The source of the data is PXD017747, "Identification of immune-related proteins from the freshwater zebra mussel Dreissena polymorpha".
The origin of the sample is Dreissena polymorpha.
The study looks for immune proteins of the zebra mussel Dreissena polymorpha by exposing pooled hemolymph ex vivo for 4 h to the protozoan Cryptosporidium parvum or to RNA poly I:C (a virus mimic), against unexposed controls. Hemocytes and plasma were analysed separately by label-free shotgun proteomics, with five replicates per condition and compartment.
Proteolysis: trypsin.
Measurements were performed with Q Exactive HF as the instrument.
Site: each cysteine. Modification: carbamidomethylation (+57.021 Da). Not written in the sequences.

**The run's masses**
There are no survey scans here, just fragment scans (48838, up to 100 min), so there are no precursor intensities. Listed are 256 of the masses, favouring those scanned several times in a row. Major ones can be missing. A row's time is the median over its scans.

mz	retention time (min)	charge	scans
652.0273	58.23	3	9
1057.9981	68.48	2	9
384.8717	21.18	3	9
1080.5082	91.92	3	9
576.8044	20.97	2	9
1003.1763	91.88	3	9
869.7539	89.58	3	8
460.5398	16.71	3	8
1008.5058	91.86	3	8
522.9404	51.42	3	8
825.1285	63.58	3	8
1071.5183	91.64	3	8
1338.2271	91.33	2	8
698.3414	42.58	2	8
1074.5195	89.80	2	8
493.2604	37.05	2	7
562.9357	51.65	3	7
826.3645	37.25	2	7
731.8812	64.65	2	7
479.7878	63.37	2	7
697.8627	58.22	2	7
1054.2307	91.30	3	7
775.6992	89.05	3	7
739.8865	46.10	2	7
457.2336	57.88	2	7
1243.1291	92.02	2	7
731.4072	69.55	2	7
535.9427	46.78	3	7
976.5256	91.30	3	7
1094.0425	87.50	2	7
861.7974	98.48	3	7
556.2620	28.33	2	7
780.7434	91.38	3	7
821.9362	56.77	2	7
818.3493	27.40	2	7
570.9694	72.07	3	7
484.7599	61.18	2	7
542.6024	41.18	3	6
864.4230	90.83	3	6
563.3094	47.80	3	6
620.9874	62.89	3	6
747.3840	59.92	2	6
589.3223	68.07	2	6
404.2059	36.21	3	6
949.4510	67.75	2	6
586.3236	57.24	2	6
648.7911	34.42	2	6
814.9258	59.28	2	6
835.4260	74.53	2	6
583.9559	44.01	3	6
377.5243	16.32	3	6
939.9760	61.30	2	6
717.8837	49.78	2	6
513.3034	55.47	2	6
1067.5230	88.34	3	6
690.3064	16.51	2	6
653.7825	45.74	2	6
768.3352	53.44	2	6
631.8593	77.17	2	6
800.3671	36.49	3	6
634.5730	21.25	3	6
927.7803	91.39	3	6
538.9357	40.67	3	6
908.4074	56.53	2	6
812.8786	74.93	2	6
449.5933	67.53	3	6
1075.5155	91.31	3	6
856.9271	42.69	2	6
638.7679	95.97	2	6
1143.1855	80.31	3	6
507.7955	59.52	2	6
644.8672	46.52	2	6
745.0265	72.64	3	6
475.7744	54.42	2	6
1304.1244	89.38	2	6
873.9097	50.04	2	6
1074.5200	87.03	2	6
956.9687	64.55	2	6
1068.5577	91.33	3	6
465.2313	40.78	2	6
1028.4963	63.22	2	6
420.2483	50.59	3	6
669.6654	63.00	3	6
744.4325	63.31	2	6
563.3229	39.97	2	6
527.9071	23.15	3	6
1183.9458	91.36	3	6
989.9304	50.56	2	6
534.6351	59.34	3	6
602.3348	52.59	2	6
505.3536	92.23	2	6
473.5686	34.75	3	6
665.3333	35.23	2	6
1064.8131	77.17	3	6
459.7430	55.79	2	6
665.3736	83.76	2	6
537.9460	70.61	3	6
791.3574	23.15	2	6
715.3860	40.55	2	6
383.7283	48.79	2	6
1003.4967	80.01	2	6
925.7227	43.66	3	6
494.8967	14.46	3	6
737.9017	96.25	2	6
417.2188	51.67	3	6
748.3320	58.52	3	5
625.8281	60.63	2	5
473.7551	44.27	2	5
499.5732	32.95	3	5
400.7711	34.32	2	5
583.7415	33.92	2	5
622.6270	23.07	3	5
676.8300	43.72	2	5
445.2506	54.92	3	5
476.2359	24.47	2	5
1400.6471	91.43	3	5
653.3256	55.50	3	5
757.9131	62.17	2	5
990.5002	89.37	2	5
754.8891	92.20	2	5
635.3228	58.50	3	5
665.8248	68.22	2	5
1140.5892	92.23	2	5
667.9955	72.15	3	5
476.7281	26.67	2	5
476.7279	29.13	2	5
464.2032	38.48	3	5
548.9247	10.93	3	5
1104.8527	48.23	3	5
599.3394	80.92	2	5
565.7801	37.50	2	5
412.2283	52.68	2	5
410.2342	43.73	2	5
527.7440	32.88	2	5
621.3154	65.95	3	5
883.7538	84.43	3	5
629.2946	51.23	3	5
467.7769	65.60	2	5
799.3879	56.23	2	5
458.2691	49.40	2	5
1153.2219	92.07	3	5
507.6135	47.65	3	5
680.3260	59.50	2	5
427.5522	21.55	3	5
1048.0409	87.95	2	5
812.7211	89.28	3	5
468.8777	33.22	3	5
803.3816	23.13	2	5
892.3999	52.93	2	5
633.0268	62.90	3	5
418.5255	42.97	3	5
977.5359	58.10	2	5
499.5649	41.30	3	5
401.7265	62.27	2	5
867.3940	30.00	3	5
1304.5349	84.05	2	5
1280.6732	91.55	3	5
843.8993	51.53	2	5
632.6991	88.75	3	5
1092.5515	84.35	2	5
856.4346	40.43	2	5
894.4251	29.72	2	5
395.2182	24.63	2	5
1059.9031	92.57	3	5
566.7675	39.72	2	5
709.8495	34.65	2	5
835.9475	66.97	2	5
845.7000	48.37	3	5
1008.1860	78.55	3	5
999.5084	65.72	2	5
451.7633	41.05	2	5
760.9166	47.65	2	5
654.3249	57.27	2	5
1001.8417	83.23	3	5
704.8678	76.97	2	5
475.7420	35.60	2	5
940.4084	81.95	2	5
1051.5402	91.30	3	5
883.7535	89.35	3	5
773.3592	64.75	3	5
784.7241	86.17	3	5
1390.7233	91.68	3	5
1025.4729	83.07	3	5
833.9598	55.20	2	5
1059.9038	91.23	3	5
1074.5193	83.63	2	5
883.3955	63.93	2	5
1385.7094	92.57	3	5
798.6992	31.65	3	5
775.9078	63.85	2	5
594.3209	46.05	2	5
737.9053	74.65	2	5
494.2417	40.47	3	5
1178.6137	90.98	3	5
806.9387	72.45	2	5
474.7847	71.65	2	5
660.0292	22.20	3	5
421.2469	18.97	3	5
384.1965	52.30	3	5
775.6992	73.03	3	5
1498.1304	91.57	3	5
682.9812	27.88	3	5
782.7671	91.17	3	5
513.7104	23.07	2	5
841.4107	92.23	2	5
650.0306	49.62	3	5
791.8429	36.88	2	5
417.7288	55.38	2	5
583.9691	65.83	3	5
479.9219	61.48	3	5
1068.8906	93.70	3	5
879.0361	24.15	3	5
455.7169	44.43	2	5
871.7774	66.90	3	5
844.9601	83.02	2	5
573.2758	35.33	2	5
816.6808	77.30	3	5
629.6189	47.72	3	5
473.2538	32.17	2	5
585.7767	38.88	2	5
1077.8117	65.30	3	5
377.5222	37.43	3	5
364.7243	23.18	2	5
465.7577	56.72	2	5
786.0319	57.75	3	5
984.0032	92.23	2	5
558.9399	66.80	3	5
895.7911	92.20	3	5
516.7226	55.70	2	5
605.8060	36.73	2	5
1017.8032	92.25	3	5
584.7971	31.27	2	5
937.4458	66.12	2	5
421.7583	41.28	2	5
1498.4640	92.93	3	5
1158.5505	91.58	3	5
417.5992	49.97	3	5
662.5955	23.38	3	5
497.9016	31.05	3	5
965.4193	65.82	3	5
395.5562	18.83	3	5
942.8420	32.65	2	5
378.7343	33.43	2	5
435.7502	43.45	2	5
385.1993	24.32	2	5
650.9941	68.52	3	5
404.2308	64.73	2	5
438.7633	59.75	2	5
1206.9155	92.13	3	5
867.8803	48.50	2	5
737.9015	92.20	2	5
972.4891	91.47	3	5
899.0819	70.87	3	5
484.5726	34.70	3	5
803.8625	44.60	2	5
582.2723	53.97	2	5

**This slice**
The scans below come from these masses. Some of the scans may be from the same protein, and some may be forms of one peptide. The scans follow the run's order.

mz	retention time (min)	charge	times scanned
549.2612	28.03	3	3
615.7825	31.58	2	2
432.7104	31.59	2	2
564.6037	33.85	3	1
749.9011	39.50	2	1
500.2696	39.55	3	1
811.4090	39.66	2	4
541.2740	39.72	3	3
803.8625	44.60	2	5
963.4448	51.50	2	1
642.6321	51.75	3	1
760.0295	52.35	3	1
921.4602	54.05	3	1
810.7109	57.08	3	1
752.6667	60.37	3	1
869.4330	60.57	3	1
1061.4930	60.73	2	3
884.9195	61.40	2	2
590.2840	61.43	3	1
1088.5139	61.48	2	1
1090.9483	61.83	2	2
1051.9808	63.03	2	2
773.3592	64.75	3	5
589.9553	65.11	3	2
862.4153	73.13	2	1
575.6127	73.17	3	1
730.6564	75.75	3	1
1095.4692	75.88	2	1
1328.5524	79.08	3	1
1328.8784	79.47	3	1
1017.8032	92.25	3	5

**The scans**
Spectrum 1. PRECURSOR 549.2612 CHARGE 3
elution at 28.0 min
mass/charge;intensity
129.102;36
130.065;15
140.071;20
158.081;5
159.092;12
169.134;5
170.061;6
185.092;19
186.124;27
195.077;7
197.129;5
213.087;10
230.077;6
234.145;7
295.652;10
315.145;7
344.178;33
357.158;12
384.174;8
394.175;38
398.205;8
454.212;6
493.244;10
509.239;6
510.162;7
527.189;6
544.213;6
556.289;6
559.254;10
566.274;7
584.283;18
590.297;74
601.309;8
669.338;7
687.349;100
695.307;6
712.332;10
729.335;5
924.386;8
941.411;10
Best candidate: ETGKWQNDPPVCSK, 90%
Explained peaks: y2 +SK = 234.145; y3 +C = 394.175; y4 +V = 493.244; y5 +P = 590.297; y5^2 = 295.652; y6 +P = 687.349; y6^2 = 344.178; y1-18 = 129.102; y6-18 = 669.338; b2-18 = 213.087; b4-18 = 398.205; b5-18 = 584.283; b8-18 = 941.411; internal PV-28 = 169.134; internal GK = 186.124; internal PV = 197.129; internal ND = 230.077; internal WQ = 315.145; internal PVC = 357.158; internal PPVC = 454.212; internal WQND = 544.213; Imm-W = 159.092

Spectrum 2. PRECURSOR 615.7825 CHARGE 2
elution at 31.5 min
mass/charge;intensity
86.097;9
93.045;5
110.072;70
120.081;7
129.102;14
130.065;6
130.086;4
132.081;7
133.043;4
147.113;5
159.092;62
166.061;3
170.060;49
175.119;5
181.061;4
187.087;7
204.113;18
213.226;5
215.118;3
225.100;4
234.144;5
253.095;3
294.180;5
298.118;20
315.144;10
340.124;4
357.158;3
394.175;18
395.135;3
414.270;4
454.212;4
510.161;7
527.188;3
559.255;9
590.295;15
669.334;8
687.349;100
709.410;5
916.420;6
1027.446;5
Compared with scan 1, this peptide measures about 415.21 Da lighter. The peaks in common include that scan's y2, y3, y5 and y6.
Best candidate: WQNDPPVCSK, 99%
Explained peaks: y1 +K = 147.113; y2 +S = 234.144; y3 +C = 394.175; y5 +PV = 590.295; y6 +P = 687.349; y8 +ND = 916.420; b2 +WQ = 315.144; y1-18 = 129.102; y1-17 = 130.086; y6-18 = 669.334; y9-17 = 1027.446; b2-17 = 298.118; b4-17 = 527.188; internal PPV = 294.180; internal PVC = 357.158; internal PPVC = 454.212; Imm-C(cam) = 133.043; Imm-W = 159.092

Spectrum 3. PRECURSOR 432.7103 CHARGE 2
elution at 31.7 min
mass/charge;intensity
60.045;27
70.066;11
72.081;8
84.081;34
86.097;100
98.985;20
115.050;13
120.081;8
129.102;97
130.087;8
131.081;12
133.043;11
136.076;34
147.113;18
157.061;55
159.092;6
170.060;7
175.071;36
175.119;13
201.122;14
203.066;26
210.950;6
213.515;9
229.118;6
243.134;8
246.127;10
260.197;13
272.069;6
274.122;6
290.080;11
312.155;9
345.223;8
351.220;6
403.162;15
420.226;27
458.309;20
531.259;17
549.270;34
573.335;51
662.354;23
Best candidate: SDIECLK, 99%
Explained peaks: y1 +K = 147.113; y2 +L = 260.197; y3 +C = 420.226; y4 +E = 549.270; y5 +I = 662.354; b2 +SD = 203.066; y1-18 = 129.102; y1-17 = 130.087; y4-18 = 531.259; a1 = 60.045; a2 = 175.071; internal IEC = 403.162; Imm-K-17 = 84.081; Imm-L/I = 86.097; Imm-C(cam) = 133.043

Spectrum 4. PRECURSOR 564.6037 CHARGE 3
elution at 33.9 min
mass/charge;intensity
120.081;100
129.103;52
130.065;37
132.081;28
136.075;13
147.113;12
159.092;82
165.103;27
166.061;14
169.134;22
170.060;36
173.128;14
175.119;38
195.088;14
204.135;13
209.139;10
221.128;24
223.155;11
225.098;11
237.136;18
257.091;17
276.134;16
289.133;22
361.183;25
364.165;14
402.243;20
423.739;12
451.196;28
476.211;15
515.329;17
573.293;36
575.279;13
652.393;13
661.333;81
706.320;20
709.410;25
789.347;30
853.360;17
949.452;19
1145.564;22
Best candidate: WSGSEPVCKPISCGK, 99%
Explained peaks: y1 +K = 147.113; y2 +G = 204.135; y3 +C = 364.165; y4 +S = 451.196; y6 +PI = 661.333; y8 +CK = 949.452; y10^2 +PV = 573.293; y1-18 = 129.103; Imm-W = 159.092

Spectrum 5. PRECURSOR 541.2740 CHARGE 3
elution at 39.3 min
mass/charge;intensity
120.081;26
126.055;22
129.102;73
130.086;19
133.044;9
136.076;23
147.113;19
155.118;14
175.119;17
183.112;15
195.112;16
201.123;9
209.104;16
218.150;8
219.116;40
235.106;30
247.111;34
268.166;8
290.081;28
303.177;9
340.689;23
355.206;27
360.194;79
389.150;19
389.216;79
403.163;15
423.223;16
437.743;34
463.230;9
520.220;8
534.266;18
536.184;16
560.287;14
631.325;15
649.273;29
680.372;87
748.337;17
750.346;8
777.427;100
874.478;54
Best candidate: M(+15.99)VICEVPPPVEHAK, 99%
Explained peaks: y1 +K = 147.113; y2 +A = 218.150; y3 +H = 355.206; y6 +PVE = 680.372; y6^2 = 340.689; y7 +P = 777.427; y7^2 = 389.216; y8 +P = 874.478; y8^2 = 437.743; b2 +M(+15.99)V = 247.111; b3 +I = 360.194; b4 +C = 520.220; b5 +E = 649.273; b6 +V = 748.337; y1-18 = 129.102; y1-17 = 130.086; y2-17 = 201.123; b2-64 = 183.112; a2 = 219.116; internal PP = 195.112; internal HA = 209.104; internal CE = 290.081; internal CEV = 389.150; internal ICE = 403.163; internal EVPP = 423.223; internal PVEH = 463.230; internal PVEHA = 534.266; Imm-C(cam) = 133.044

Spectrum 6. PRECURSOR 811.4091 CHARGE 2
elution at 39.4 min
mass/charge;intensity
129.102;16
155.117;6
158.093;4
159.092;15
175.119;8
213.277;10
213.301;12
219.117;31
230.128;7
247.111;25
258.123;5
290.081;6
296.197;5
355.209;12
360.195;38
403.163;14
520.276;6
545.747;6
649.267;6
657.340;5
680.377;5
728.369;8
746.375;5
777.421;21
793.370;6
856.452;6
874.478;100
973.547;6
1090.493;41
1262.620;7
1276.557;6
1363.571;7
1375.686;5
The same neutral mass as scan 5, at another charge and at about the same time. Recurring here: scan 5's b2, b3, b5, y3, y6, y7 and y8.
Best candidate: M(+15.99)VICEVPPPVEHAK, 99%
Explained peaks: y3 +HAK = 355.209; y6 +PVE = 680.377; y7 +P = 777.421; y8 +P = 874.478; y9 +V = 973.547; y11 +CE = 1262.620; b2 +M(+15.99)V = 247.111; b3 +I = 360.195; b5 +CE = 649.267; y1-18 = 129.102; b3-64 = 296.197; a2 = 219.117; internal CE = 290.081; internal ICE = 403.163; internal PPPVE = 520.276; internal PPPVEH = 657.340

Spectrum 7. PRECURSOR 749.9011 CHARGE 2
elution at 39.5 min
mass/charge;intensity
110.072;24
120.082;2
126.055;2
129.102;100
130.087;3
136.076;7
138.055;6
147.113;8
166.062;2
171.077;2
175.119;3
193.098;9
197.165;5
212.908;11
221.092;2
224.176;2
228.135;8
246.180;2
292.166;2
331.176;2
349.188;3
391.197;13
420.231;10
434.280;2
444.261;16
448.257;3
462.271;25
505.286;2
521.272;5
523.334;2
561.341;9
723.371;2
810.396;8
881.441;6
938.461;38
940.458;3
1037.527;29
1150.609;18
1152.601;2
Best candidate: GYKLVGASTTTCLK, 99%
Explained peaks: y1 +K = 147.113; y3 +CL = 420.231; y4 +T = 521.272; y6 +TT = 723.371; y7 +S = 810.396; y8 +A = 881.441; y9 +G = 938.461; y10 +V = 1037.527; y11 +L = 1150.609; b2 +GY = 221.092; b3 +K = 349.188; b4 +L = 462.271; b5 +V = 561.341; y1-18 = 129.102; y1-17 = 130.087; b3-18 = 331.176; b4-18 = 444.261; a2 = 193.098; internal VGA = 228.135; internal YK = 292.166; Imm-Y = 136.076

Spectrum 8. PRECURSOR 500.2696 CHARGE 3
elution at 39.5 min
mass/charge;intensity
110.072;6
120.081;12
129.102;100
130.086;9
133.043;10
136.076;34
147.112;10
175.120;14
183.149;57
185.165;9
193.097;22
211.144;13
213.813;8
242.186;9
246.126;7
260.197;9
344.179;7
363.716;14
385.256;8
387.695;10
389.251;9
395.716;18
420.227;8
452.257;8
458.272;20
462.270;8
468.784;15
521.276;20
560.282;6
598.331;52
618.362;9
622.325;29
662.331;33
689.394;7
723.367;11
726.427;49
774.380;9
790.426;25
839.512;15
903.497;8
The same neutral mass as scan 7, in a different charge state and at about the same time. Shared peaks include that scan's b4, y1, y3, y4 and y6.
Best candidate: GYKLVGASTTTCLK, 99%
Explained peaks: y1 +K = 147.112; y2 +L = 260.197; y3 +C = 420.227; y4 +T = 521.276; y5 +T = 622.325; y6 +T = 723.367; b4 = 462.270; b6 +VG = 618.362; b7 +A = 689.394; y1-18 = 129.102; y1-17 = 130.086; y2-18 = 242.186; a2 = 193.097; Imm-C(cam) = 133.043; Imm-Y = 136.076

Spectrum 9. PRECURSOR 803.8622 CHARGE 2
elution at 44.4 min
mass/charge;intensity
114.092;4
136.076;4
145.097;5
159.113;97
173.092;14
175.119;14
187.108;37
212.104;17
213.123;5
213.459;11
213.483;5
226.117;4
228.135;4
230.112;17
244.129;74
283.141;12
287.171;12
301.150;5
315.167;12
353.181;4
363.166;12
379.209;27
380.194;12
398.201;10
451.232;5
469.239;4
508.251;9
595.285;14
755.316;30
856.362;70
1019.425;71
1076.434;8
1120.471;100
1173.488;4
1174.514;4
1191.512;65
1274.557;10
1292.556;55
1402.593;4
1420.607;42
Best candidate: SVGATATYTCSEGFR, 99%
Explained peaks: y1 +R = 175.119; y3 +GF = 379.209; y4 +E = 508.251; y5 +S = 595.285; y6 +C = 755.316; y7 +T = 856.362; y8 +Y = 1019.425; y9 +T = 1120.471; y10 +A = 1191.512; y11 +T = 1292.556; y13 +GA = 1420.607; b2 +SV = 187.108; b3 +G = 244.129; b4 +A = 315.167; y11-18 = 1274.557; y13-18 = 1402.593; b3-18 = 226.117; b5-18 = 398.201; b6-18 = 469.239; a2 = 159.113; a4 = 287.171; internal AT-28 = 145.097; internal AT = 173.092; internal GAT-18 = 212.104; internal VGA = 228.135; internal GAT = 230.112; internal GATA = 301.150; Imm-Y = 136.076

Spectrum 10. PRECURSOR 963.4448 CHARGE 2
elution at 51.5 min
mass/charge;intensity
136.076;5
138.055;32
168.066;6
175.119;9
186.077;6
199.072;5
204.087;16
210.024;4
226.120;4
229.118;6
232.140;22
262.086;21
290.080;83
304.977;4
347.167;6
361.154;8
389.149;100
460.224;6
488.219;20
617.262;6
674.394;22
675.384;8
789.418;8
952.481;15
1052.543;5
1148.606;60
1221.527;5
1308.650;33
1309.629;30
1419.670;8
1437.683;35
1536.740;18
Best candidate: CEVVECPVYDSLKNGR as its M+1 isotope, 99%
Explained peaks: y1 +R = 175.119; y2 +G = 232.140; y6 = 674.394; y7 +D = 789.418; y8 +Y = 952.481; y10 +PV = 1148.606; y11 +C = 1308.650; y12 +E = 1437.683; y13 +V = 1536.740; b2 +CE = 290.080; b3 +V = 389.149; b4 +V = 488.219; b5 +E = 617.262; y12-18 = 1419.670; a2 = 262.086; a3 = 361.154; a4 = 460.224; internal EV = 229.118; Imm-Y = 136.076

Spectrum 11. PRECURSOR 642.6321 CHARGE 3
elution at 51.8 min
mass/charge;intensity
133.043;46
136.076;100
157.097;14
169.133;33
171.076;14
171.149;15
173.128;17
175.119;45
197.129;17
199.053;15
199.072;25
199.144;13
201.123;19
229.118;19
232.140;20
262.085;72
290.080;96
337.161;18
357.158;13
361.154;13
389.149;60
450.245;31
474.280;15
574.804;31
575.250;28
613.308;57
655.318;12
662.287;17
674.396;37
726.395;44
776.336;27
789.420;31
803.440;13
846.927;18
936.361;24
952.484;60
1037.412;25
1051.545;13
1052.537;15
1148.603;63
Best candidate: CEVVECPVYDSLKNGR as its M+1 isotope, 99%
Explained peaks: y1 +R = 175.119; y2 +G = 232.140; y4 +KN = 474.280; y6 +SL = 674.396; y7 +D = 789.420; y8 +Y = 952.484; y9 +V = 1051.545; y10 +P = 1148.603; y10^2 = 574.804; b2 +CE = 290.080; b3 +V = 389.149; a1 = 133.043; a2 = 262.085; a3 = 361.154; internal PV-28 = 169.133; internal VV-28 = 171.149; internal SL-28 = 173.128; internal PV = 197.129; internal VV = 199.144; internal SL = 201.123; internal EV = 229.118; internal CPV = 357.158; Imm-Y = 136.076

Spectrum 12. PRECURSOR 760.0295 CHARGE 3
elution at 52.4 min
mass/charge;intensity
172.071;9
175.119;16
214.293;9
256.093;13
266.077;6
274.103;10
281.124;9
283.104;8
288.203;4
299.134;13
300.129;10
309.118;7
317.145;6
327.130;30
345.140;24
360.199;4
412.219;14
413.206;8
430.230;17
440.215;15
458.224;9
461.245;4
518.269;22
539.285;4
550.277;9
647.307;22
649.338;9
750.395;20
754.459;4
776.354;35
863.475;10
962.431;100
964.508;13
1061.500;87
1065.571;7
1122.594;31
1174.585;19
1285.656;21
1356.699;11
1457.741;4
Best candidate: NGQTSGFETAYGTTLTVSCKR, 99%
Explained peaks: y1 +R = 175.119; y4 +SCK = 550.277; y6 +TV = 750.395; y7 +L = 863.475; y9 +TT = 1065.571; y10 +G = 1122.594; y11 +Y = 1285.656; y12 +A = 1356.699; y13 +T = 1457.741; b2 +NG = 172.071; b3 +Q = 300.129; b3-17 = 283.104; internal QTS-18 = 299.134; internal QTS = 317.145
Probably mixed in: EGSAIVWEEGTGQR/2 at m/z 759.86, with b3 = 274.103; b4 = 345.140; y3 = 360.199; b5 = 458.224; y4 = 461.245; y5 = 518.269; y6 = 647.307; y7 = 776.354; y8 = 962.431; y9 = 1061.500; y10 = 1174.585

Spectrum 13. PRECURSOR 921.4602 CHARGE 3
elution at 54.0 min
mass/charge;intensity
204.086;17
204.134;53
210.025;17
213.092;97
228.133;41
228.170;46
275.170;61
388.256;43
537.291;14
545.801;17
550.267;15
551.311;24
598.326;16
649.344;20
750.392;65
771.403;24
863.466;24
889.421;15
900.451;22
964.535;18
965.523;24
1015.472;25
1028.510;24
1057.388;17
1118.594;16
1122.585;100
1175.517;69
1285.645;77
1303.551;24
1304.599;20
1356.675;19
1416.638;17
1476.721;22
Best candidate: LNVRN(+0.98)GQTSGFETAYGTTLTVSCKR as its M+1 isotope, 90%
Explained peaks: y4 = 550.267; y5 +V = 649.344; y6 +T = 750.392; y7 +L = 863.466; y8 +T = 964.535; y10 +GT = 1122.585; y11 +Y = 1285.645; y12 +A = 1356.675; b2 +LN = 228.133; b5 +VRN(+0.98) = 598.326; b10 = 1028.510; b12 +FE = 1304.599; b14 +TA = 1476.721

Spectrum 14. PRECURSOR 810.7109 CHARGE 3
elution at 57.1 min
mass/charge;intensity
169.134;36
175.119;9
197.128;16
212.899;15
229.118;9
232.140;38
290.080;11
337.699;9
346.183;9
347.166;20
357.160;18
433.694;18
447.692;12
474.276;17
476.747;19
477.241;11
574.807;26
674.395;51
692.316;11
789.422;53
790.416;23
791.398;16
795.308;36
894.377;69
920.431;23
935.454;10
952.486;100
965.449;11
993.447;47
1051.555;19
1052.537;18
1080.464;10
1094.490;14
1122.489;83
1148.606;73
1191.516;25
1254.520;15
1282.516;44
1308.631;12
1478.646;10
Best candidate: SDFRCEVVECPVYDSLKNGR, 99%
Explained peaks: y1 +R = 175.119; y2 +G = 232.140; y3 +N = 346.183; y4 +K = 474.276; y6 +SL = 674.395; y6^2 = 337.699; y7 +D = 789.422; y8 +Y = 952.486; y8^2 = 476.747; y9 +V = 1051.555; y10 +P = 1148.606; y10^2 = 574.807; y11 +C = 1308.631; b6 = 795.308; b7 +V = 894.377; b7^2 = 447.692; b8 +V = 993.447; b9 +E = 1122.489; b10 +C = 1282.516; b12 +PV = 1478.646; y8-17 = 935.454; a8 = 965.449; a9 = 1094.490; a10 = 1254.520; internal PV-28 = 169.134; internal PV = 197.128; internal EV = 229.118; internal CE = 290.080; internal CPV = 357.160

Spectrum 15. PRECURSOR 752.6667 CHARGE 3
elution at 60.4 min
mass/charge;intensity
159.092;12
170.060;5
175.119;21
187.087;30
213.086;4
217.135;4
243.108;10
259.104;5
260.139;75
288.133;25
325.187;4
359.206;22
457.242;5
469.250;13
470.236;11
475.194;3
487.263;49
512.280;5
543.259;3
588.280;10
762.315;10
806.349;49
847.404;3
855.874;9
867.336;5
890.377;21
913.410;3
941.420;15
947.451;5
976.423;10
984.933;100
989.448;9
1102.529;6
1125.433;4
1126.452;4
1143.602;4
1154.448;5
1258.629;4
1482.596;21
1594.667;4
Best candidate: TWSGNVPTCELVQCDQPSR with a sodium ion in place of a proton (+21.982 Da) (unlocalised), 90%
Explained peaks: y1 +R = 175.119; y3 +PS = 359.206; y4 +Q = 487.263; y6 +CD = 762.315; y7 +Q = 890.377; y8 +V = 989.448; y9 +L = 1102.529; y13^2 = 806.349; y14^2 +V = 855.874; y16^2 +GN = 941.420; y17^2 +S = 984.933; b2 +TW = 288.133; b10 = 1154.448; y4-18 = 469.250; y4-17 = 470.236; y9-17^2 = 543.259; y13-17 = 1594.667; y17-17^2 = 976.423; a2 = 260.139; a10 = 1126.452; internal SGN = 259.104; Imm-W = 159.092

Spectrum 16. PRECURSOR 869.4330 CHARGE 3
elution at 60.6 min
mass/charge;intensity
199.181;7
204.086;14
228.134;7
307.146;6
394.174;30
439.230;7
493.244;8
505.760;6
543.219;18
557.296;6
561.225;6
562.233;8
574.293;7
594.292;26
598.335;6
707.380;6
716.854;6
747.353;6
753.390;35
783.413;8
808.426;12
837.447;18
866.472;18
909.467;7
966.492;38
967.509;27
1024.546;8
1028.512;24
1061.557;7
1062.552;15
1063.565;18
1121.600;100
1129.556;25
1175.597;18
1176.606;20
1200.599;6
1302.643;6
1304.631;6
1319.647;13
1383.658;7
Best candidate: LNVRN(+0.98)GQTSGFETAYGTTLTVSCK as its M+1 isotope, 90%
Explained peaks: y2 +CK = 307.146; y3 +S = 394.174; y4 +V = 493.244; y5 +T = 594.292; y6 +L = 707.380; y7 +T = 808.426; y8 +T = 909.467; y9 +G = 966.492; y10 +Y = 1129.556; y11 +A = 1200.599; b2 +LN = 228.134; b5 +VRN(+0.98) = 598.335; b7 +GQ = 783.413; b10 +TSG = 1028.512; b11 +F = 1175.597; b12 +E = 1304.631; b10-18^2 = 505.760; b11 iso1 = 1176.606

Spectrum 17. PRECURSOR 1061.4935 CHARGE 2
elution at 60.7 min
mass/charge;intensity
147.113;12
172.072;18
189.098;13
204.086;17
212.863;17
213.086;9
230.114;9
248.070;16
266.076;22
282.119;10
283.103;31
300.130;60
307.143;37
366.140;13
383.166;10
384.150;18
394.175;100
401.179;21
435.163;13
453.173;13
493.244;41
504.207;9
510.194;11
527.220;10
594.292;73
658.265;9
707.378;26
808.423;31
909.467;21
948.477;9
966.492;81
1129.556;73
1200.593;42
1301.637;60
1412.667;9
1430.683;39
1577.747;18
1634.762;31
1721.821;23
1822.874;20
Against scan 12, this peptide measures about 156.09 Da lighter. Shared peaks include scan 12's b2 and b3. Moved by the same mass: that scan's y4 to 394.175 (y3 here), y6 to 594.292 (y5 here), y7 to 707.378 (y6 here), y9 to 909.467 (y8 here), y10 to 966.492 (y9 here).
Best candidate: NGQTSGFETAYGTTLTVSCK, 99%
Explained peaks: y1 +K = 147.113; y2 +C = 307.143; y3 +S = 394.175; y4 +V = 493.244; y5 +T = 594.292; y6 +L = 707.378; y7 +T = 808.423; y8 +T = 909.467; y9 +G = 966.492; y10 +Y = 1129.556; y11 +A = 1200.593; y12 +T = 1301.637; y13 +E = 1430.683; y14 +F = 1577.747; y15 +G = 1634.762; b2 +NG = 172.072; b3 +Q = 300.130; b4 +T = 401.179; y9-18 = 948.477; y13-18 = 1412.667; b3-18 = 282.119; b3-17 = 283.103; b4-18 = 383.166; b4-17 = 384.150; b6-18 = 527.220; internal QT = 230.114; internal SC = 248.070

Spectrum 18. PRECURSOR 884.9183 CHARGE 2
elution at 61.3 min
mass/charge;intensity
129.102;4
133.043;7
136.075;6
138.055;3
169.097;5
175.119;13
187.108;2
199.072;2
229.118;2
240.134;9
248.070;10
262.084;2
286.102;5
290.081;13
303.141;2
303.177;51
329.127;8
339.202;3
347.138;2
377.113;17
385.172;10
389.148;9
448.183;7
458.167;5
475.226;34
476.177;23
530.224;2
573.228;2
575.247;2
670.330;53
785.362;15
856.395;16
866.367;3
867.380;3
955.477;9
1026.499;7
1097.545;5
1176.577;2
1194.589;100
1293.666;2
Best candidate: VSCEVPAAVAN(+0.98)GFYAGR, 99%
Explained peaks: y1 +R = 175.119; y3 +AG = 303.177; y6 +GFY = 670.330; y7 +N(+0.98) = 785.362; y8 +A = 856.395; y10 +AV = 1026.499; y11 +A = 1097.545; y12 +P = 1194.589; y13 +V = 1293.666; b2 +VS = 187.108; b3 +C = 347.138; b4 +E = 476.177; b5 +V = 575.247; b2-18 = 169.097; b3-18 = 329.127; b4-18 = 458.167; a4 = 448.183; internal EV = 229.118; internal PAA = 240.134; internal SC = 248.070; internal CE-28 = 262.084; internal CE = 290.081; internal VPAA = 339.202; internal SCE = 377.113; internal CEV = 389.148; Imm-C(cam) = 133.043; Imm-Y = 136.075

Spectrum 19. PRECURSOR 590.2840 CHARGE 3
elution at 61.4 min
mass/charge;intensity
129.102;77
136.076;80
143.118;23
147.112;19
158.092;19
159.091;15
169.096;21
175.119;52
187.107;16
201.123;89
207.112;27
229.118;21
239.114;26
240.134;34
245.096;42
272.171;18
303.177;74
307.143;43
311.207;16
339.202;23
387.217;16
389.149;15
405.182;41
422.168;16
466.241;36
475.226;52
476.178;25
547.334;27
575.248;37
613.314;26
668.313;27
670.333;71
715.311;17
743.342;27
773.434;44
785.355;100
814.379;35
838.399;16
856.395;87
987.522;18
The same neutral mass as scan 18, at another charge and at about the same time. Recurring here: that scan's b2, b4, b5, y1, y3, y6, y7 and y8.
Best candidate: VSCEVPAAVAN(+0.98)GFYAGR, 99%
Explained peaks: y1 +R = 175.119; y3 +AG = 303.177; y4 +Y = 466.241; y5 +F = 613.314; y6 +G = 670.333; y7 +N(+0.98) = 785.355; y8 +A = 856.395; b2 +VS = 187.107; b4 +CE = 476.178; b5 +V = 575.248; b7 +PA = 743.342; b8 +A = 814.379; y1-17 = 158.092; b2-18 = 169.096; internal EV-28 = 201.123; internal EV = 229.118; internal PAA = 240.134; internal VPAA = 339.202; internal CEV = 389.149; Imm-Y = 136.076

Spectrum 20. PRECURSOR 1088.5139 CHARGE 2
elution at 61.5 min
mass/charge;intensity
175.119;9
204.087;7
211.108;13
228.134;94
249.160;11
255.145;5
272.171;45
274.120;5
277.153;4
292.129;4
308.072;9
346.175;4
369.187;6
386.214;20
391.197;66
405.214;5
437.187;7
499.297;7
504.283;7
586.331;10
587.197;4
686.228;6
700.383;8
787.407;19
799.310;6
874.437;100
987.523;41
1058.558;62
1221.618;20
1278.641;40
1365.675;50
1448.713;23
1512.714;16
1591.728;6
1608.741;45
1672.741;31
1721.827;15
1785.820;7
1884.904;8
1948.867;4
Best candidate: VQYICM(+15.99)SGYAISSNSLNPR, 99%
Explained peaks: y1 +R = 175.119; y2 +P = 272.171; y3 +N = 386.214; y4 +L = 499.297; y5 +S = 586.331; y7 +SN = 787.407; y8 +S = 874.437; y9 +I = 987.523; y10 +A = 1058.558; y11 +Y = 1221.618; y12 +G = 1278.641; y13 +S = 1365.675; y14 +M(+15.99) = 1512.714; y15 +C = 1672.741; y16 +I = 1785.820; y17 +Y = 1948.867; b2 +VQ = 228.134; b3 +Y = 391.197; b4 +I = 504.283; y2-17 = 255.145; y3-17 = 369.187; y14-64 = 1448.713; y15-64 = 1608.741; y16-64 = 1721.827; b2-17 = 211.108; internal YI-28 = 249.160; internal IC = 274.120; internal YI = 277.153; internal QY = 292.129; internal CM(+15.99) = 308.072; internal QYI = 405.214; internal YIC = 437.187

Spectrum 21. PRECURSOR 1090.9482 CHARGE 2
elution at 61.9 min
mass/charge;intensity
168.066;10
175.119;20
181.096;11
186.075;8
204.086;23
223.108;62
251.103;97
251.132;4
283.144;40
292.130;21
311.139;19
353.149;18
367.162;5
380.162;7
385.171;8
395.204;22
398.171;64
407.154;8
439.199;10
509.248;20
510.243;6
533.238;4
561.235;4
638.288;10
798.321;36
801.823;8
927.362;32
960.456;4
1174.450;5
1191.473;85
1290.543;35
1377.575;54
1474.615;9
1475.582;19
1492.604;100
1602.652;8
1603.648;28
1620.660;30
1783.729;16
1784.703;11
Best candidate: SYFYQN(+0.98)SVTYECENGYR, 99%
Explained peaks: y1 +R = 175.119; y3 +GY = 395.204; y4 +N = 509.248; y5 +E = 638.288; y6 +C = 798.321; y7 +E = 927.362; y9 +TY = 1191.473; y10 +V = 1290.543; y11 +S = 1377.575; y12 +N(+0.98) = 1492.604; y13 +Q = 1620.660; y14 +Y = 1783.729; b2 +SY = 251.103; b3 +F = 398.171; b4 +Y = 561.235; y9-17 = 1174.450; y12-17 = 1475.582; y13-18 = 1602.652; y13-17 = 1603.648; y13-18^2 = 801.823; b3-18 = 380.162; a2 = 223.108; a4 = 533.238; internal YF-28 = 283.144; internal YQ = 292.130; internal YF = 311.139; internal YQN(+0.98) = 407.154; internal FYQ = 439.199

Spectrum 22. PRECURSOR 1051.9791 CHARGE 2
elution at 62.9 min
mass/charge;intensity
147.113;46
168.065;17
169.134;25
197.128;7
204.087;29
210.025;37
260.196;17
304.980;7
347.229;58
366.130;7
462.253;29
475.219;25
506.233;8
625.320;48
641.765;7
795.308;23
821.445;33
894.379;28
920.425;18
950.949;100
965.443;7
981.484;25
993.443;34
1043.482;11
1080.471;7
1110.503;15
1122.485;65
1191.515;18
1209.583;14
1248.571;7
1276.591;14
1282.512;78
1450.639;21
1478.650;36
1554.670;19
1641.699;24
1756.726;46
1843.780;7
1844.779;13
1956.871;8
Compared with scan 14, this peptide measures about 327.17 Da lighter. Shared peaks include scan 14's b6, b7, b8, b9, b10 and b12. Shifted by that mass: scan 14's y4 to 147.113 (y1 here), y6 to 347.229 (y3 here), y7 to 462.253 (y4 here), y8 to 625.320 (y5 here), y10 to 821.445 (y7 here).
Best candidate: SDFRCEVVECPVYDSLK, 99%
Explained peaks: y1 +K = 147.113; y2 +L = 260.196; y3 +S = 347.229; y4 +D = 462.253; y5 +Y = 625.320; y7 +PV = 821.445; y8 +C = 981.484; y9 +E = 1110.503; y10 +V = 1209.583; y15^2 = 950.949; b4 = 506.233; b6 +CE = 795.308; b7 +V = 894.379; b8 +V = 993.443; b9 +E = 1122.485; b10 +C = 1282.512; b10^2 = 641.765; b12 +PV = 1478.650; b13 +Y = 1641.699; b14 +D = 1756.726; b15 +S = 1843.780; b16 +L = 1956.871; a12 = 1450.639; prec-17^2 = 1043.482; internal PV-28 = 169.134; internal PV = 197.128; internal YDS = 366.130; internal PVYD = 475.219; b15 iso1 = 1844.779

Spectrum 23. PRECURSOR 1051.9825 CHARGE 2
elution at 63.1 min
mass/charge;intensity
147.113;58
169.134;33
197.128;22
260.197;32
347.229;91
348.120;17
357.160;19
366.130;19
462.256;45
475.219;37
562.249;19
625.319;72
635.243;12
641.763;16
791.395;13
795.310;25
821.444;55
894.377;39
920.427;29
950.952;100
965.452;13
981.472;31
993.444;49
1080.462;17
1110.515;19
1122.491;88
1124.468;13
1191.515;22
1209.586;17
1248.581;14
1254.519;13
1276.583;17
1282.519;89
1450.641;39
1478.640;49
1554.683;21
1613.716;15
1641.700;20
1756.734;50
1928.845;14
The same precursor as scan 22 and at about the same time. Shared peaks include scan 22's y3, y4, y5, y7, y8, y9, y10 and y15^2.
Best candidate: SDFRCEVVECPVYDSLK, 99%
Explained peaks: y1 +K = 147.113; y2 +L = 260.197; y3 +S = 347.229; y4 +D = 462.256; y5 +Y = 625.319; y7 +PV = 821.444; y8 +C = 981.472; y9 +E = 1110.515; y10 +V = 1209.586; y15^2 = 950.952; b6 = 795.310; b7 +V = 894.377; b8 +V = 993.444; b9 +E = 1122.491; b10 +C = 1282.519; b10^2 = 641.763; b12 +PV = 1478.640; b13 +Y = 1641.700; b14 +D = 1756.734; a8 = 965.452; a10 = 1254.519; a12 = 1450.641; a13 = 1613.716; internal PV-28 = 169.134; internal PV = 197.128; internal YDS-18 = 348.120; internal CPV = 357.160; internal YDS = 366.130; internal PVYD = 475.219; internal PVYDS = 562.249

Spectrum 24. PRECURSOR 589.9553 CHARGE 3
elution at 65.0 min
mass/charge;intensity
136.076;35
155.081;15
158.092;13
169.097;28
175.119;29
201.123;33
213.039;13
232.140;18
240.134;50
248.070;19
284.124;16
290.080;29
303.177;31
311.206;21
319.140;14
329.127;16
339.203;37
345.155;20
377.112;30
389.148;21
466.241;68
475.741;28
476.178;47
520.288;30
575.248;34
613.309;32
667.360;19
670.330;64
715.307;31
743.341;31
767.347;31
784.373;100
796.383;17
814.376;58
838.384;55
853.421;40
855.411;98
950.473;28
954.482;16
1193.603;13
Compared with scan 18, the neutral mass is about 0.98 Da lighter. Shared peaks include that scan's b4, b5, y1, y3 and y6. Shifted by that mass: that scan's y7 to 784.373, y8 to 855.411, y12 to 1193.603.
Best candidate: VSCEVPAAVANGFYAGR, 99%
Explained peaks: y1 +R = 175.119; y2 +G = 232.140; y3 +A = 303.177; y4 +Y = 466.241; y5 +F = 613.309; y6 +G = 670.330; y7 +N = 784.373; y8 +A = 855.411; y9 +V = 954.482; y12 +PAA = 1193.603; b4 = 476.178; b5 +V = 575.248; b7 +PA = 743.341; b8 +A = 814.376; y1-17 = 158.092; y7-17 = 767.347; y8-17 = 838.384; b2-18 = 169.097; b3-18 = 329.127; a3 = 319.140; internal PAA = 240.134; internal SC = 248.070; internal CE = 290.080; internal VPAA = 339.203; internal SCE = 377.112; internal CEV = 389.148; Imm-Y = 136.076

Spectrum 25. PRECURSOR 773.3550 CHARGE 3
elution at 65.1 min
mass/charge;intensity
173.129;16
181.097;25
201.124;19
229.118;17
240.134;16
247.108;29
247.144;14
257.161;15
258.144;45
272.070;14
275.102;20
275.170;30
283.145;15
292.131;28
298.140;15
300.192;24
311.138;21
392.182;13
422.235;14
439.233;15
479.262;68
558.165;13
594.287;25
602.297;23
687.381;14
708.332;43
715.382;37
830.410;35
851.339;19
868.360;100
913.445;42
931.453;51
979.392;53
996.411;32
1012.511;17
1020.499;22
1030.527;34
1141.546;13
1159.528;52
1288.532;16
Best candidate: KYFYLDTVEYQCNDGFQK, 99%
Explained peaks: y2 +QK = 275.170; y3 +F = 422.235; y4 +G = 479.262; y4^2 = 240.134; y5 +D = 594.287; y6 +N = 708.332; y7 +C = 868.360; y8 +Q = 996.411; y10 +EY = 1288.532; b3 +KYF = 439.233; b4 +Y = 602.297; b5 +L = 715.382; b6 +D = 830.410; b7 +T = 931.453; b8 +V = 1030.527; y2-18 = 257.161; y2-17 = 258.144; y7-17 = 851.339; y8-17 = 979.392; b7-18 = 913.445; b8-18 = 1012.511; b9-18 = 1141.546; a5 = 687.381; prec^2 = 1159.528; internal TV-28 = 173.129; internal TV = 201.124; internal LD = 229.118; internal YF-28 = 283.145; internal YQ = 292.131; internal YF = 311.138; internal YLD = 392.182

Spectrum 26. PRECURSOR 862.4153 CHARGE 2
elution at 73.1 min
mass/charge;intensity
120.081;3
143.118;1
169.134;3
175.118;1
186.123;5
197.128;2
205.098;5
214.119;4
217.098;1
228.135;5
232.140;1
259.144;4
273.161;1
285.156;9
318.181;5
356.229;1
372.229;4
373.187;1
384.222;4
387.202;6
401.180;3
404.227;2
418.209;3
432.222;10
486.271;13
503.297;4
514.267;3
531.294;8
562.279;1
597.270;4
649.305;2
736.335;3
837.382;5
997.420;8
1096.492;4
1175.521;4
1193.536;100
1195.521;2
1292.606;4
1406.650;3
Best candidate: FGLNVPVCTSSGSWGR, 99%
Explained peaks: y1 +R = 175.118; y2 +G = 232.140; y5 +GSW = 562.279; y6 +S = 649.305; y7 +S = 736.335; y8 +T = 837.382; y9 +C = 997.420; y10 +V = 1096.492; y11 +P = 1193.536; y11^2 = 597.270; y12 +V = 1292.606; y13 +N = 1406.650; b2 +FG = 205.098; b3 +L = 318.181; b4 +N = 432.222; b5 +V = 531.294; y11-18 = 1175.521; b5-17 = 514.267; a4 = 404.227; a5 = 503.297; internal VP-28 = 169.134; internal NV-28 = 186.123; internal VP = 197.128; internal NV = 214.119; internal LN = 228.135; internal GLN = 285.156; internal GLNV = 384.222; Imm-F = 120.081

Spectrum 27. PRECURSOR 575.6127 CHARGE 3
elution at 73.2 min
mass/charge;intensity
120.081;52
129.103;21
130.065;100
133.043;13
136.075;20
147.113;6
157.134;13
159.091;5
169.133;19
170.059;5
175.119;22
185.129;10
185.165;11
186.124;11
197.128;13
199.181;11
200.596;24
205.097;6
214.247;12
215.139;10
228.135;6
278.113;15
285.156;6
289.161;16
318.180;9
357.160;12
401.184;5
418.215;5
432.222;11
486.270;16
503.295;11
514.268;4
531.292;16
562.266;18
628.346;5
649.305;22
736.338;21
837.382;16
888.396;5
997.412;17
Best candidate: FGLNVPVCTSSGSWGR as its M+1 isotope, 99%
Explained peaks: y1 +R = 175.119; y3 +WG = 418.215; y5 +GS = 562.266; y6 +S = 649.305; y7 +S = 736.338; y8 +T = 837.382; y9 +C = 997.412; b2 +FG = 205.097; b3 +L = 318.180; b4 +N = 432.222; b5 +V = 531.292; b6 +P = 628.346; b5-17 = 514.268; a5 = 503.295; internal GLN = 285.156; internal PVC = 357.160; Imm-F = 120.081; Imm-C(cam) = 133.043; Imm-W = 159.091

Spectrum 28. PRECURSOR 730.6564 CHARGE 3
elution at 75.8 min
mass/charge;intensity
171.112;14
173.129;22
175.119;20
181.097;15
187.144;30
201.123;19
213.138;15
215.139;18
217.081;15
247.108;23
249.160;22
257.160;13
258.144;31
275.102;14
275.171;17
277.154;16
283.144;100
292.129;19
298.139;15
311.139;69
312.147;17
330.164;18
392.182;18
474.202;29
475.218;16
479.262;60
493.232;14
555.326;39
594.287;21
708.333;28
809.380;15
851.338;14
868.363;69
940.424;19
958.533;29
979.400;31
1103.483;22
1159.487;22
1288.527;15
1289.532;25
Against scan 25, the neutral mass is about 128.10 Da lighter. Recurring here: scan 25's y2, y4, y5, y6, y7 and y10. Moved by the same mass: that scan's b3 to 311.139 (b2 here), b4 to 474.202 (b3 here).
Best candidate: YFYLDTVEYQCNDGFQK, 99%
Explained peaks: y2 +QK = 275.171; y4 +GF = 479.262; y5 +D = 594.287; y6 +N = 708.333; y7 +C = 868.363; y9 +YQ = 1159.487; y10 +E = 1288.527; b2 +YF = 311.139; b3 +Y = 474.202; y2-18 = 257.160; y2-17 = 258.144; y7-17 = 851.338; y8-17 = 979.400; a2 = 283.144; internal TV-28 = 173.129; internal TV = 201.123; internal DT = 217.081; internal YL-28 = 249.160; internal YL = 277.154; internal YQ = 292.129; internal LDT = 330.164; internal YLD = 392.182; internal YLDT = 493.232

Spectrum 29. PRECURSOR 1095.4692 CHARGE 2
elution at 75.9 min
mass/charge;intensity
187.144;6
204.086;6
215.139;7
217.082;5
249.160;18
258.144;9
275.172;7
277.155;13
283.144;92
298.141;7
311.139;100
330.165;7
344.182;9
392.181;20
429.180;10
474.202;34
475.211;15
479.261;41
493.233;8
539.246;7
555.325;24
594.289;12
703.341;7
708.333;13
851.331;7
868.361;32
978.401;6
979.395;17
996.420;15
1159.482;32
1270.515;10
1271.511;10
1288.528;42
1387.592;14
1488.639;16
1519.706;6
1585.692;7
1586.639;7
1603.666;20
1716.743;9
The same neutral mass as scan 28, in a different charge state and at about the same time. Recurring here: scan 28's b3, y2, y4, y5, y6, y7, y9 and y10.
Best candidate: YFYLDTVEYQCNDGFQK, 90%
Explained peaks: y2 +QK = 275.172; y4 +GF = 479.261; y5 +D = 594.289; y6 +N = 708.333; y7 +C = 868.361; y8 +Q = 996.420; y9 +Y = 1159.482; y10 +E = 1288.528; y11 +V = 1387.592; y12 +T = 1488.639; y13 +D = 1603.666; y14 +L = 1716.743; b2 +YF = 311.139; b3 +Y = 474.202; y2-17 = 258.144; y7-17 = 851.331; y8-18 = 978.401; y8-17 = 979.395; y10-18 = 1270.515; y13-17 = 1586.639; a2 = 283.144; internal DT = 217.082; internal YL-28 = 249.160; internal YL = 277.155; internal LDT = 330.165; internal YLD = 392.181; internal FYLD = 539.246; y10-18 iso1 = 1271.511

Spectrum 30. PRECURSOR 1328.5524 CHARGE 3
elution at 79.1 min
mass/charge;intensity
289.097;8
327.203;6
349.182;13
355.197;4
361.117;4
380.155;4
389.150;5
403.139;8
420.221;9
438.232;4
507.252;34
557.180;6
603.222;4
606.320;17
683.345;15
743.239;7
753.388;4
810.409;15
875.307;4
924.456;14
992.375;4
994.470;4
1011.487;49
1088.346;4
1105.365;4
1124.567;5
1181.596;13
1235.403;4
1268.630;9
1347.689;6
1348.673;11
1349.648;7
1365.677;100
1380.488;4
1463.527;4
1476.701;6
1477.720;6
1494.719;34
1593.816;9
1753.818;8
Best candidate: CGANGNWDDDFQTFCAENQCVEPSGISNGFVSASSR, 99%
Explained peaks: y3 +SSR = 349.182; y4 +A = 420.221; y5 +S = 507.252; y6 +V = 606.320; y7 +F = 753.388; y8 +G = 810.409; y9 +N = 924.456; y10 +S = 1011.487; y11 +I = 1124.567; y12 +G = 1181.596; y13 +S = 1268.630; y14 +P = 1365.677; y14^2 = 683.345; y15 +E = 1494.719; y17 +CV = 1753.818; b3 +CGA = 289.097; b4 +N = 403.139; b8 = 875.307; b10 +DD = 1105.365; b12 +FQ = 1380.488; y10-17 = 994.470; y15-18 = 1476.701; b6-17 = 557.180; b10-17 = 1088.346; b11-17 = 1235.403; b13-18 = 1463.527; internal PSGI = 355.197; internal CAE = 361.117; internal CVE = 389.150

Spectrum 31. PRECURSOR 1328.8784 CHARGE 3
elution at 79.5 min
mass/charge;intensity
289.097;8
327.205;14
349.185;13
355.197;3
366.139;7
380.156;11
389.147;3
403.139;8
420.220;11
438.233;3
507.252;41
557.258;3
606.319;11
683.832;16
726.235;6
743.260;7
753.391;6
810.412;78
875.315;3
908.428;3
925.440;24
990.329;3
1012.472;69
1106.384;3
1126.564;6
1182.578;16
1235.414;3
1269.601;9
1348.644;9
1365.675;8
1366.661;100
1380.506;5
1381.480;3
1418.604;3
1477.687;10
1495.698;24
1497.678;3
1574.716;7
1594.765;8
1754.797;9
Compared with scan 30, the neutral mass is about 0.98 Da heavier. Recurring here: that scan's b8, b12, y3, y4, y5, y6, y7 and y8. Moved by the same mass: that scan's y9 to 925.440, y10 to 1012.472, y12 to 1182.578, y13 to 1269.601, y14 to 1366.661.
Best candidate: CGANGNWDDDFQTFCAENQCVEPSGISN(+0.98)GFVSASSR, 99%
Explained peaks: y3 +SSR = 349.185; y4 +A = 420.220; y5 +S = 507.252; y6 +V = 606.319; y7 +F = 753.391; y8 +G = 810.412; y9 +N(+0.98) = 925.440; y10 +S = 1012.472; y12 +GI = 1182.578; y13 +S = 1269.601; y14 +P = 1366.661; y14^2 = 683.832; y15 +E = 1495.698; y16 +V = 1594.765; y17 +C = 1754.797; b3 +CGA = 289.097; b4 +N = 403.139; b8 = 875.315; b9 +D = 990.329; b12 +DFQ = 1380.506; y14-18 = 1348.644; y15-18 = 1477.687; b7-17 = 743.260; b11-17 = 1235.414; internal PSGI = 355.197; internal CVE = 389.147; internal PSGISN(+0.98) = 557.258

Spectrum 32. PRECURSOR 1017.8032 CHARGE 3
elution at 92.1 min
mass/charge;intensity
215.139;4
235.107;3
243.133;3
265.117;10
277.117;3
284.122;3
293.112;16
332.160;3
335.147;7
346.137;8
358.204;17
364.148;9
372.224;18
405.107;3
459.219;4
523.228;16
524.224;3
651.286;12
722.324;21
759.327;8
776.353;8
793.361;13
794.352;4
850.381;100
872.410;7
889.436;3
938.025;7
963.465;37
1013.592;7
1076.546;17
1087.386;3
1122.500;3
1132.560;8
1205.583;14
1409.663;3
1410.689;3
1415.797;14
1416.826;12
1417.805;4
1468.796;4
Best candidate: DFTLNNAISYVCDEGFELIGAAQSTCR, 99%
Explained peaks: y2 +CR = 335.147; y4 +ST = 523.228; y5 +Q = 651.286; y6 +A = 722.324; y7 +A = 793.361; y8 +G = 850.381; y9 +I = 963.465; y10 +L = 1076.546; y11 +E = 1205.583; y13 +GF = 1409.663; b3 +DFT = 364.148; b7 = 776.353; b8 +I = 889.436; b3-18 = 346.137; b4-18 = 459.219; b7-17 = 759.327; b8-17 = 872.410; b10-17 = 1122.500; a2 = 235.107; internal TL = 215.139; internal EL = 243.133; internal FE = 277.117; internal CDE = 405.107

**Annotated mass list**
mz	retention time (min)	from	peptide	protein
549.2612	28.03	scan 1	ETGKWQNDPPVCSK	Sushi, von Willebrand factor type A, EGF and pentraxin domain-containing protein 1 (A0A9D3Y9T2)
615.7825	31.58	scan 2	WQNDPPVCSK	Sushi, von Willebrand factor type A, EGF and pentraxin domain-containing protein 1 (A0A9D3Y9T2)
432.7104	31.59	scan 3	SDIECLK	Sushi, von Willebrand factor type A, EGF and pentraxin domain-containing protein 1 (A0A9D3Y9T2)
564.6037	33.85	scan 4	WSGSEPVCKPISCGK	Sushi, von Willebrand factor type A, EGF and pentraxin domain-containing protein 1 (A0A9D3Y9T2)
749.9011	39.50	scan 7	GYKLVGASTTTCLK	Sushi, von Willebrand factor type A, EGF and pentraxin domain-containing protein 1 (A0A9D3Y9T2)
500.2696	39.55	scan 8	GYKLVGASTTTCLK	Sushi, von Willebrand factor type A, EGF and pentraxin domain-containing protein 1 (A0A9D3Y9T2)
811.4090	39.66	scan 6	M(+15.99)VICEVPPPVEHAK	Sushi, von Willebrand factor type A, EGF and pentraxin domain-containing protein 1 (A0A9D3Y9T2)
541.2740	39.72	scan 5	M(+15.99)VICEVPPPVEHAK	Sushi, von Willebrand factor type A, EGF and pentraxin domain-containing protein 1 (A0A9D3Y9T2)
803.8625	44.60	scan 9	SVGATATYTCSEGFR	Sushi, von Willebrand factor type A, EGF and pentraxin domain-containing protein 1 (A0A9D3Y9T2)
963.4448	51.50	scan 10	CEVVECPVYDSLKNGR as its M+1 isotope	Sushi, von Willebrand factor type A, EGF and pentraxin domain-containing protein 1 (A0A9D3Y9T2)
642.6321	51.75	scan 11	CEVVECPVYDSLKNGR as its M+1 isotope	Sushi, von Willebrand factor type A, EGF and pentraxin domain-containing protein 1 (A0A9D3Y9T2)
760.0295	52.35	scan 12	NGQTSGFETAYGTTLTVSCKR	Sushi, von Willebrand factor type A, EGF and pentraxin domain-containing protein 1 (A0A9D3Y9T2)
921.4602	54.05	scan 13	LNVRN(+0.98)GQTSGFETAYGTTLTVSCKR as its M+1 isotope	Sushi, von Willebrand factor type A, EGF and pentraxin domain-containing protein 1 (A0A9D3Y9T2)
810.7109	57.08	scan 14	SDFRCEVVECPVYDSLKNGR	Sushi, von Willebrand factor type A, EGF and pentraxin domain-containing protein 1 (A0A9D3Y9T2)
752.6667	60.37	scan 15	TWSGNVPTCELVQCDQPSR, carrying a sodium ion in place of a proton (+21.982 Da) at an undetermined site	Sushi, von Willebrand factor type A, EGF and pentraxin domain-containing protein 1 (A0A9D3Y9T2)
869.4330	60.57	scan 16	LNVRN(+0.98)GQTSGFETAYGTTLTVSCK as its M+1 isotope	Sushi, von Willebrand factor type A, EGF and pentraxin domain-containing protein 1 (A0A9D3Y9T2)
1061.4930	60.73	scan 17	NGQTSGFETAYGTTLTVSCK	Sushi, von Willebrand factor type A, EGF and pentraxin domain-containing protein 1 (A0A9D3Y9T2)
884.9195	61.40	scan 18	VSCEVPAAVAN(+0.98)GFYAGR	Sushi, von Willebrand factor type A, EGF and pentraxin domain-containing protein 1 (A0A9D3Y9T2)
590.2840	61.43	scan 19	VSCEVPAAVAN(+0.98)GFYAGR	Sushi, von Willebrand factor type A, EGF and pentraxin domain-containing protein 1 (A0A9D3Y9T2)
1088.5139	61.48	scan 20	VQYICM(+15.99)SGYAISSNSLNPR	Sushi, von Willebrand factor type A, EGF and pentraxin domain-containing protein 1 (A0A9D3Y9T2)
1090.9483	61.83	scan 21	SYFYQN(+0.98)SVTYECENGYR	Sushi, von Willebrand factor type A, EGF and pentraxin domain-containing protein 1 (A0A9D3Y9T2)
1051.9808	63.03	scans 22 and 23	SDFRCEVVECPVYDSLK	Sushi, von Willebrand factor type A, EGF and pentraxin domain-containing protein 1 (A0A9D3Y9T2)
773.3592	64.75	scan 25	KYFYLDTVEYQCNDGFQK	Sushi, von Willebrand factor type A, EGF and pentraxin domain-containing protein 1 (A0A9D3Y9T2)
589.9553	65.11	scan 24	VSCEVPAAVANGFYAGR	Sushi, von Willebrand factor type A, EGF and pentraxin domain-containing protein 1 (A0A9D3Y9T2)
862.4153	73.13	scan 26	FGLNVPVCTSSGSWGR	Sushi, von Willebrand factor type A, EGF and pentraxin domain-containing protein 1 (A0A9D3Y9T2)
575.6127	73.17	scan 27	FGLNVPVCTSSGSWGR as its M+1 isotope	Sushi, von Willebrand factor type A, EGF and pentraxin domain-containing protein 1 (A0A9D3Y9T2)
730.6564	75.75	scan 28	YFYLDTVEYQCNDGFQK	Sushi, von Willebrand factor type A, EGF and pentraxin domain-containing protein 1 (A0A9D3Y9T2)
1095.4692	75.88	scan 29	YFYLDTVEYQCNDGFQK	Sushi, von Willebrand factor type A, EGF and pentraxin domain-containing protein 1 (A0A9D3Y9T2)
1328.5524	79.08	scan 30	CGANGNWDDDFQTFCAENQCVEPSGISNGFVSASSR	Sushi, von Willebrand factor type A, EGF and pentraxin domain-containing protein 1 (A0A9D3Y9T2)
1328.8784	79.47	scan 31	CGANGNWDDDFQTFCAENQCVEPSGISN(+0.98)GFVSASSR	Sushi, von Willebrand factor type A, EGF and pentraxin domain-containing protein 1 (A0A9D3Y9T2)
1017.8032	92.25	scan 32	DFTLNNAISYVCDEGFELIGAAQSTCR	Sushi, von Willebrand factor type A, EGF and pentraxin domain-containing protein 1 (A0A9D3Y9T2)

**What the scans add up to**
- Scans 1, 2, 3, 4, 5, 6, 7, 8, 9, 10, 11, 12, 13, 14, 15, 16, 17, 18, 19, 20, 21, 22, 23, 24, 25, 26, 27, 28, 29, 30, 31 and 32: 23 peptides of Sushi, von Willebrand factor type A, EGF and pentraxin domain-containing protein 1 (DPMN_082738, A0A9D3Y9T2). These scans cover residues 1952-1966, 1979-2053, 2106-2124, 2309-2327, 2385-2423, 2743-2783, 2839-2858, 2888-2938 and 2962-2975 of its 3661 residues.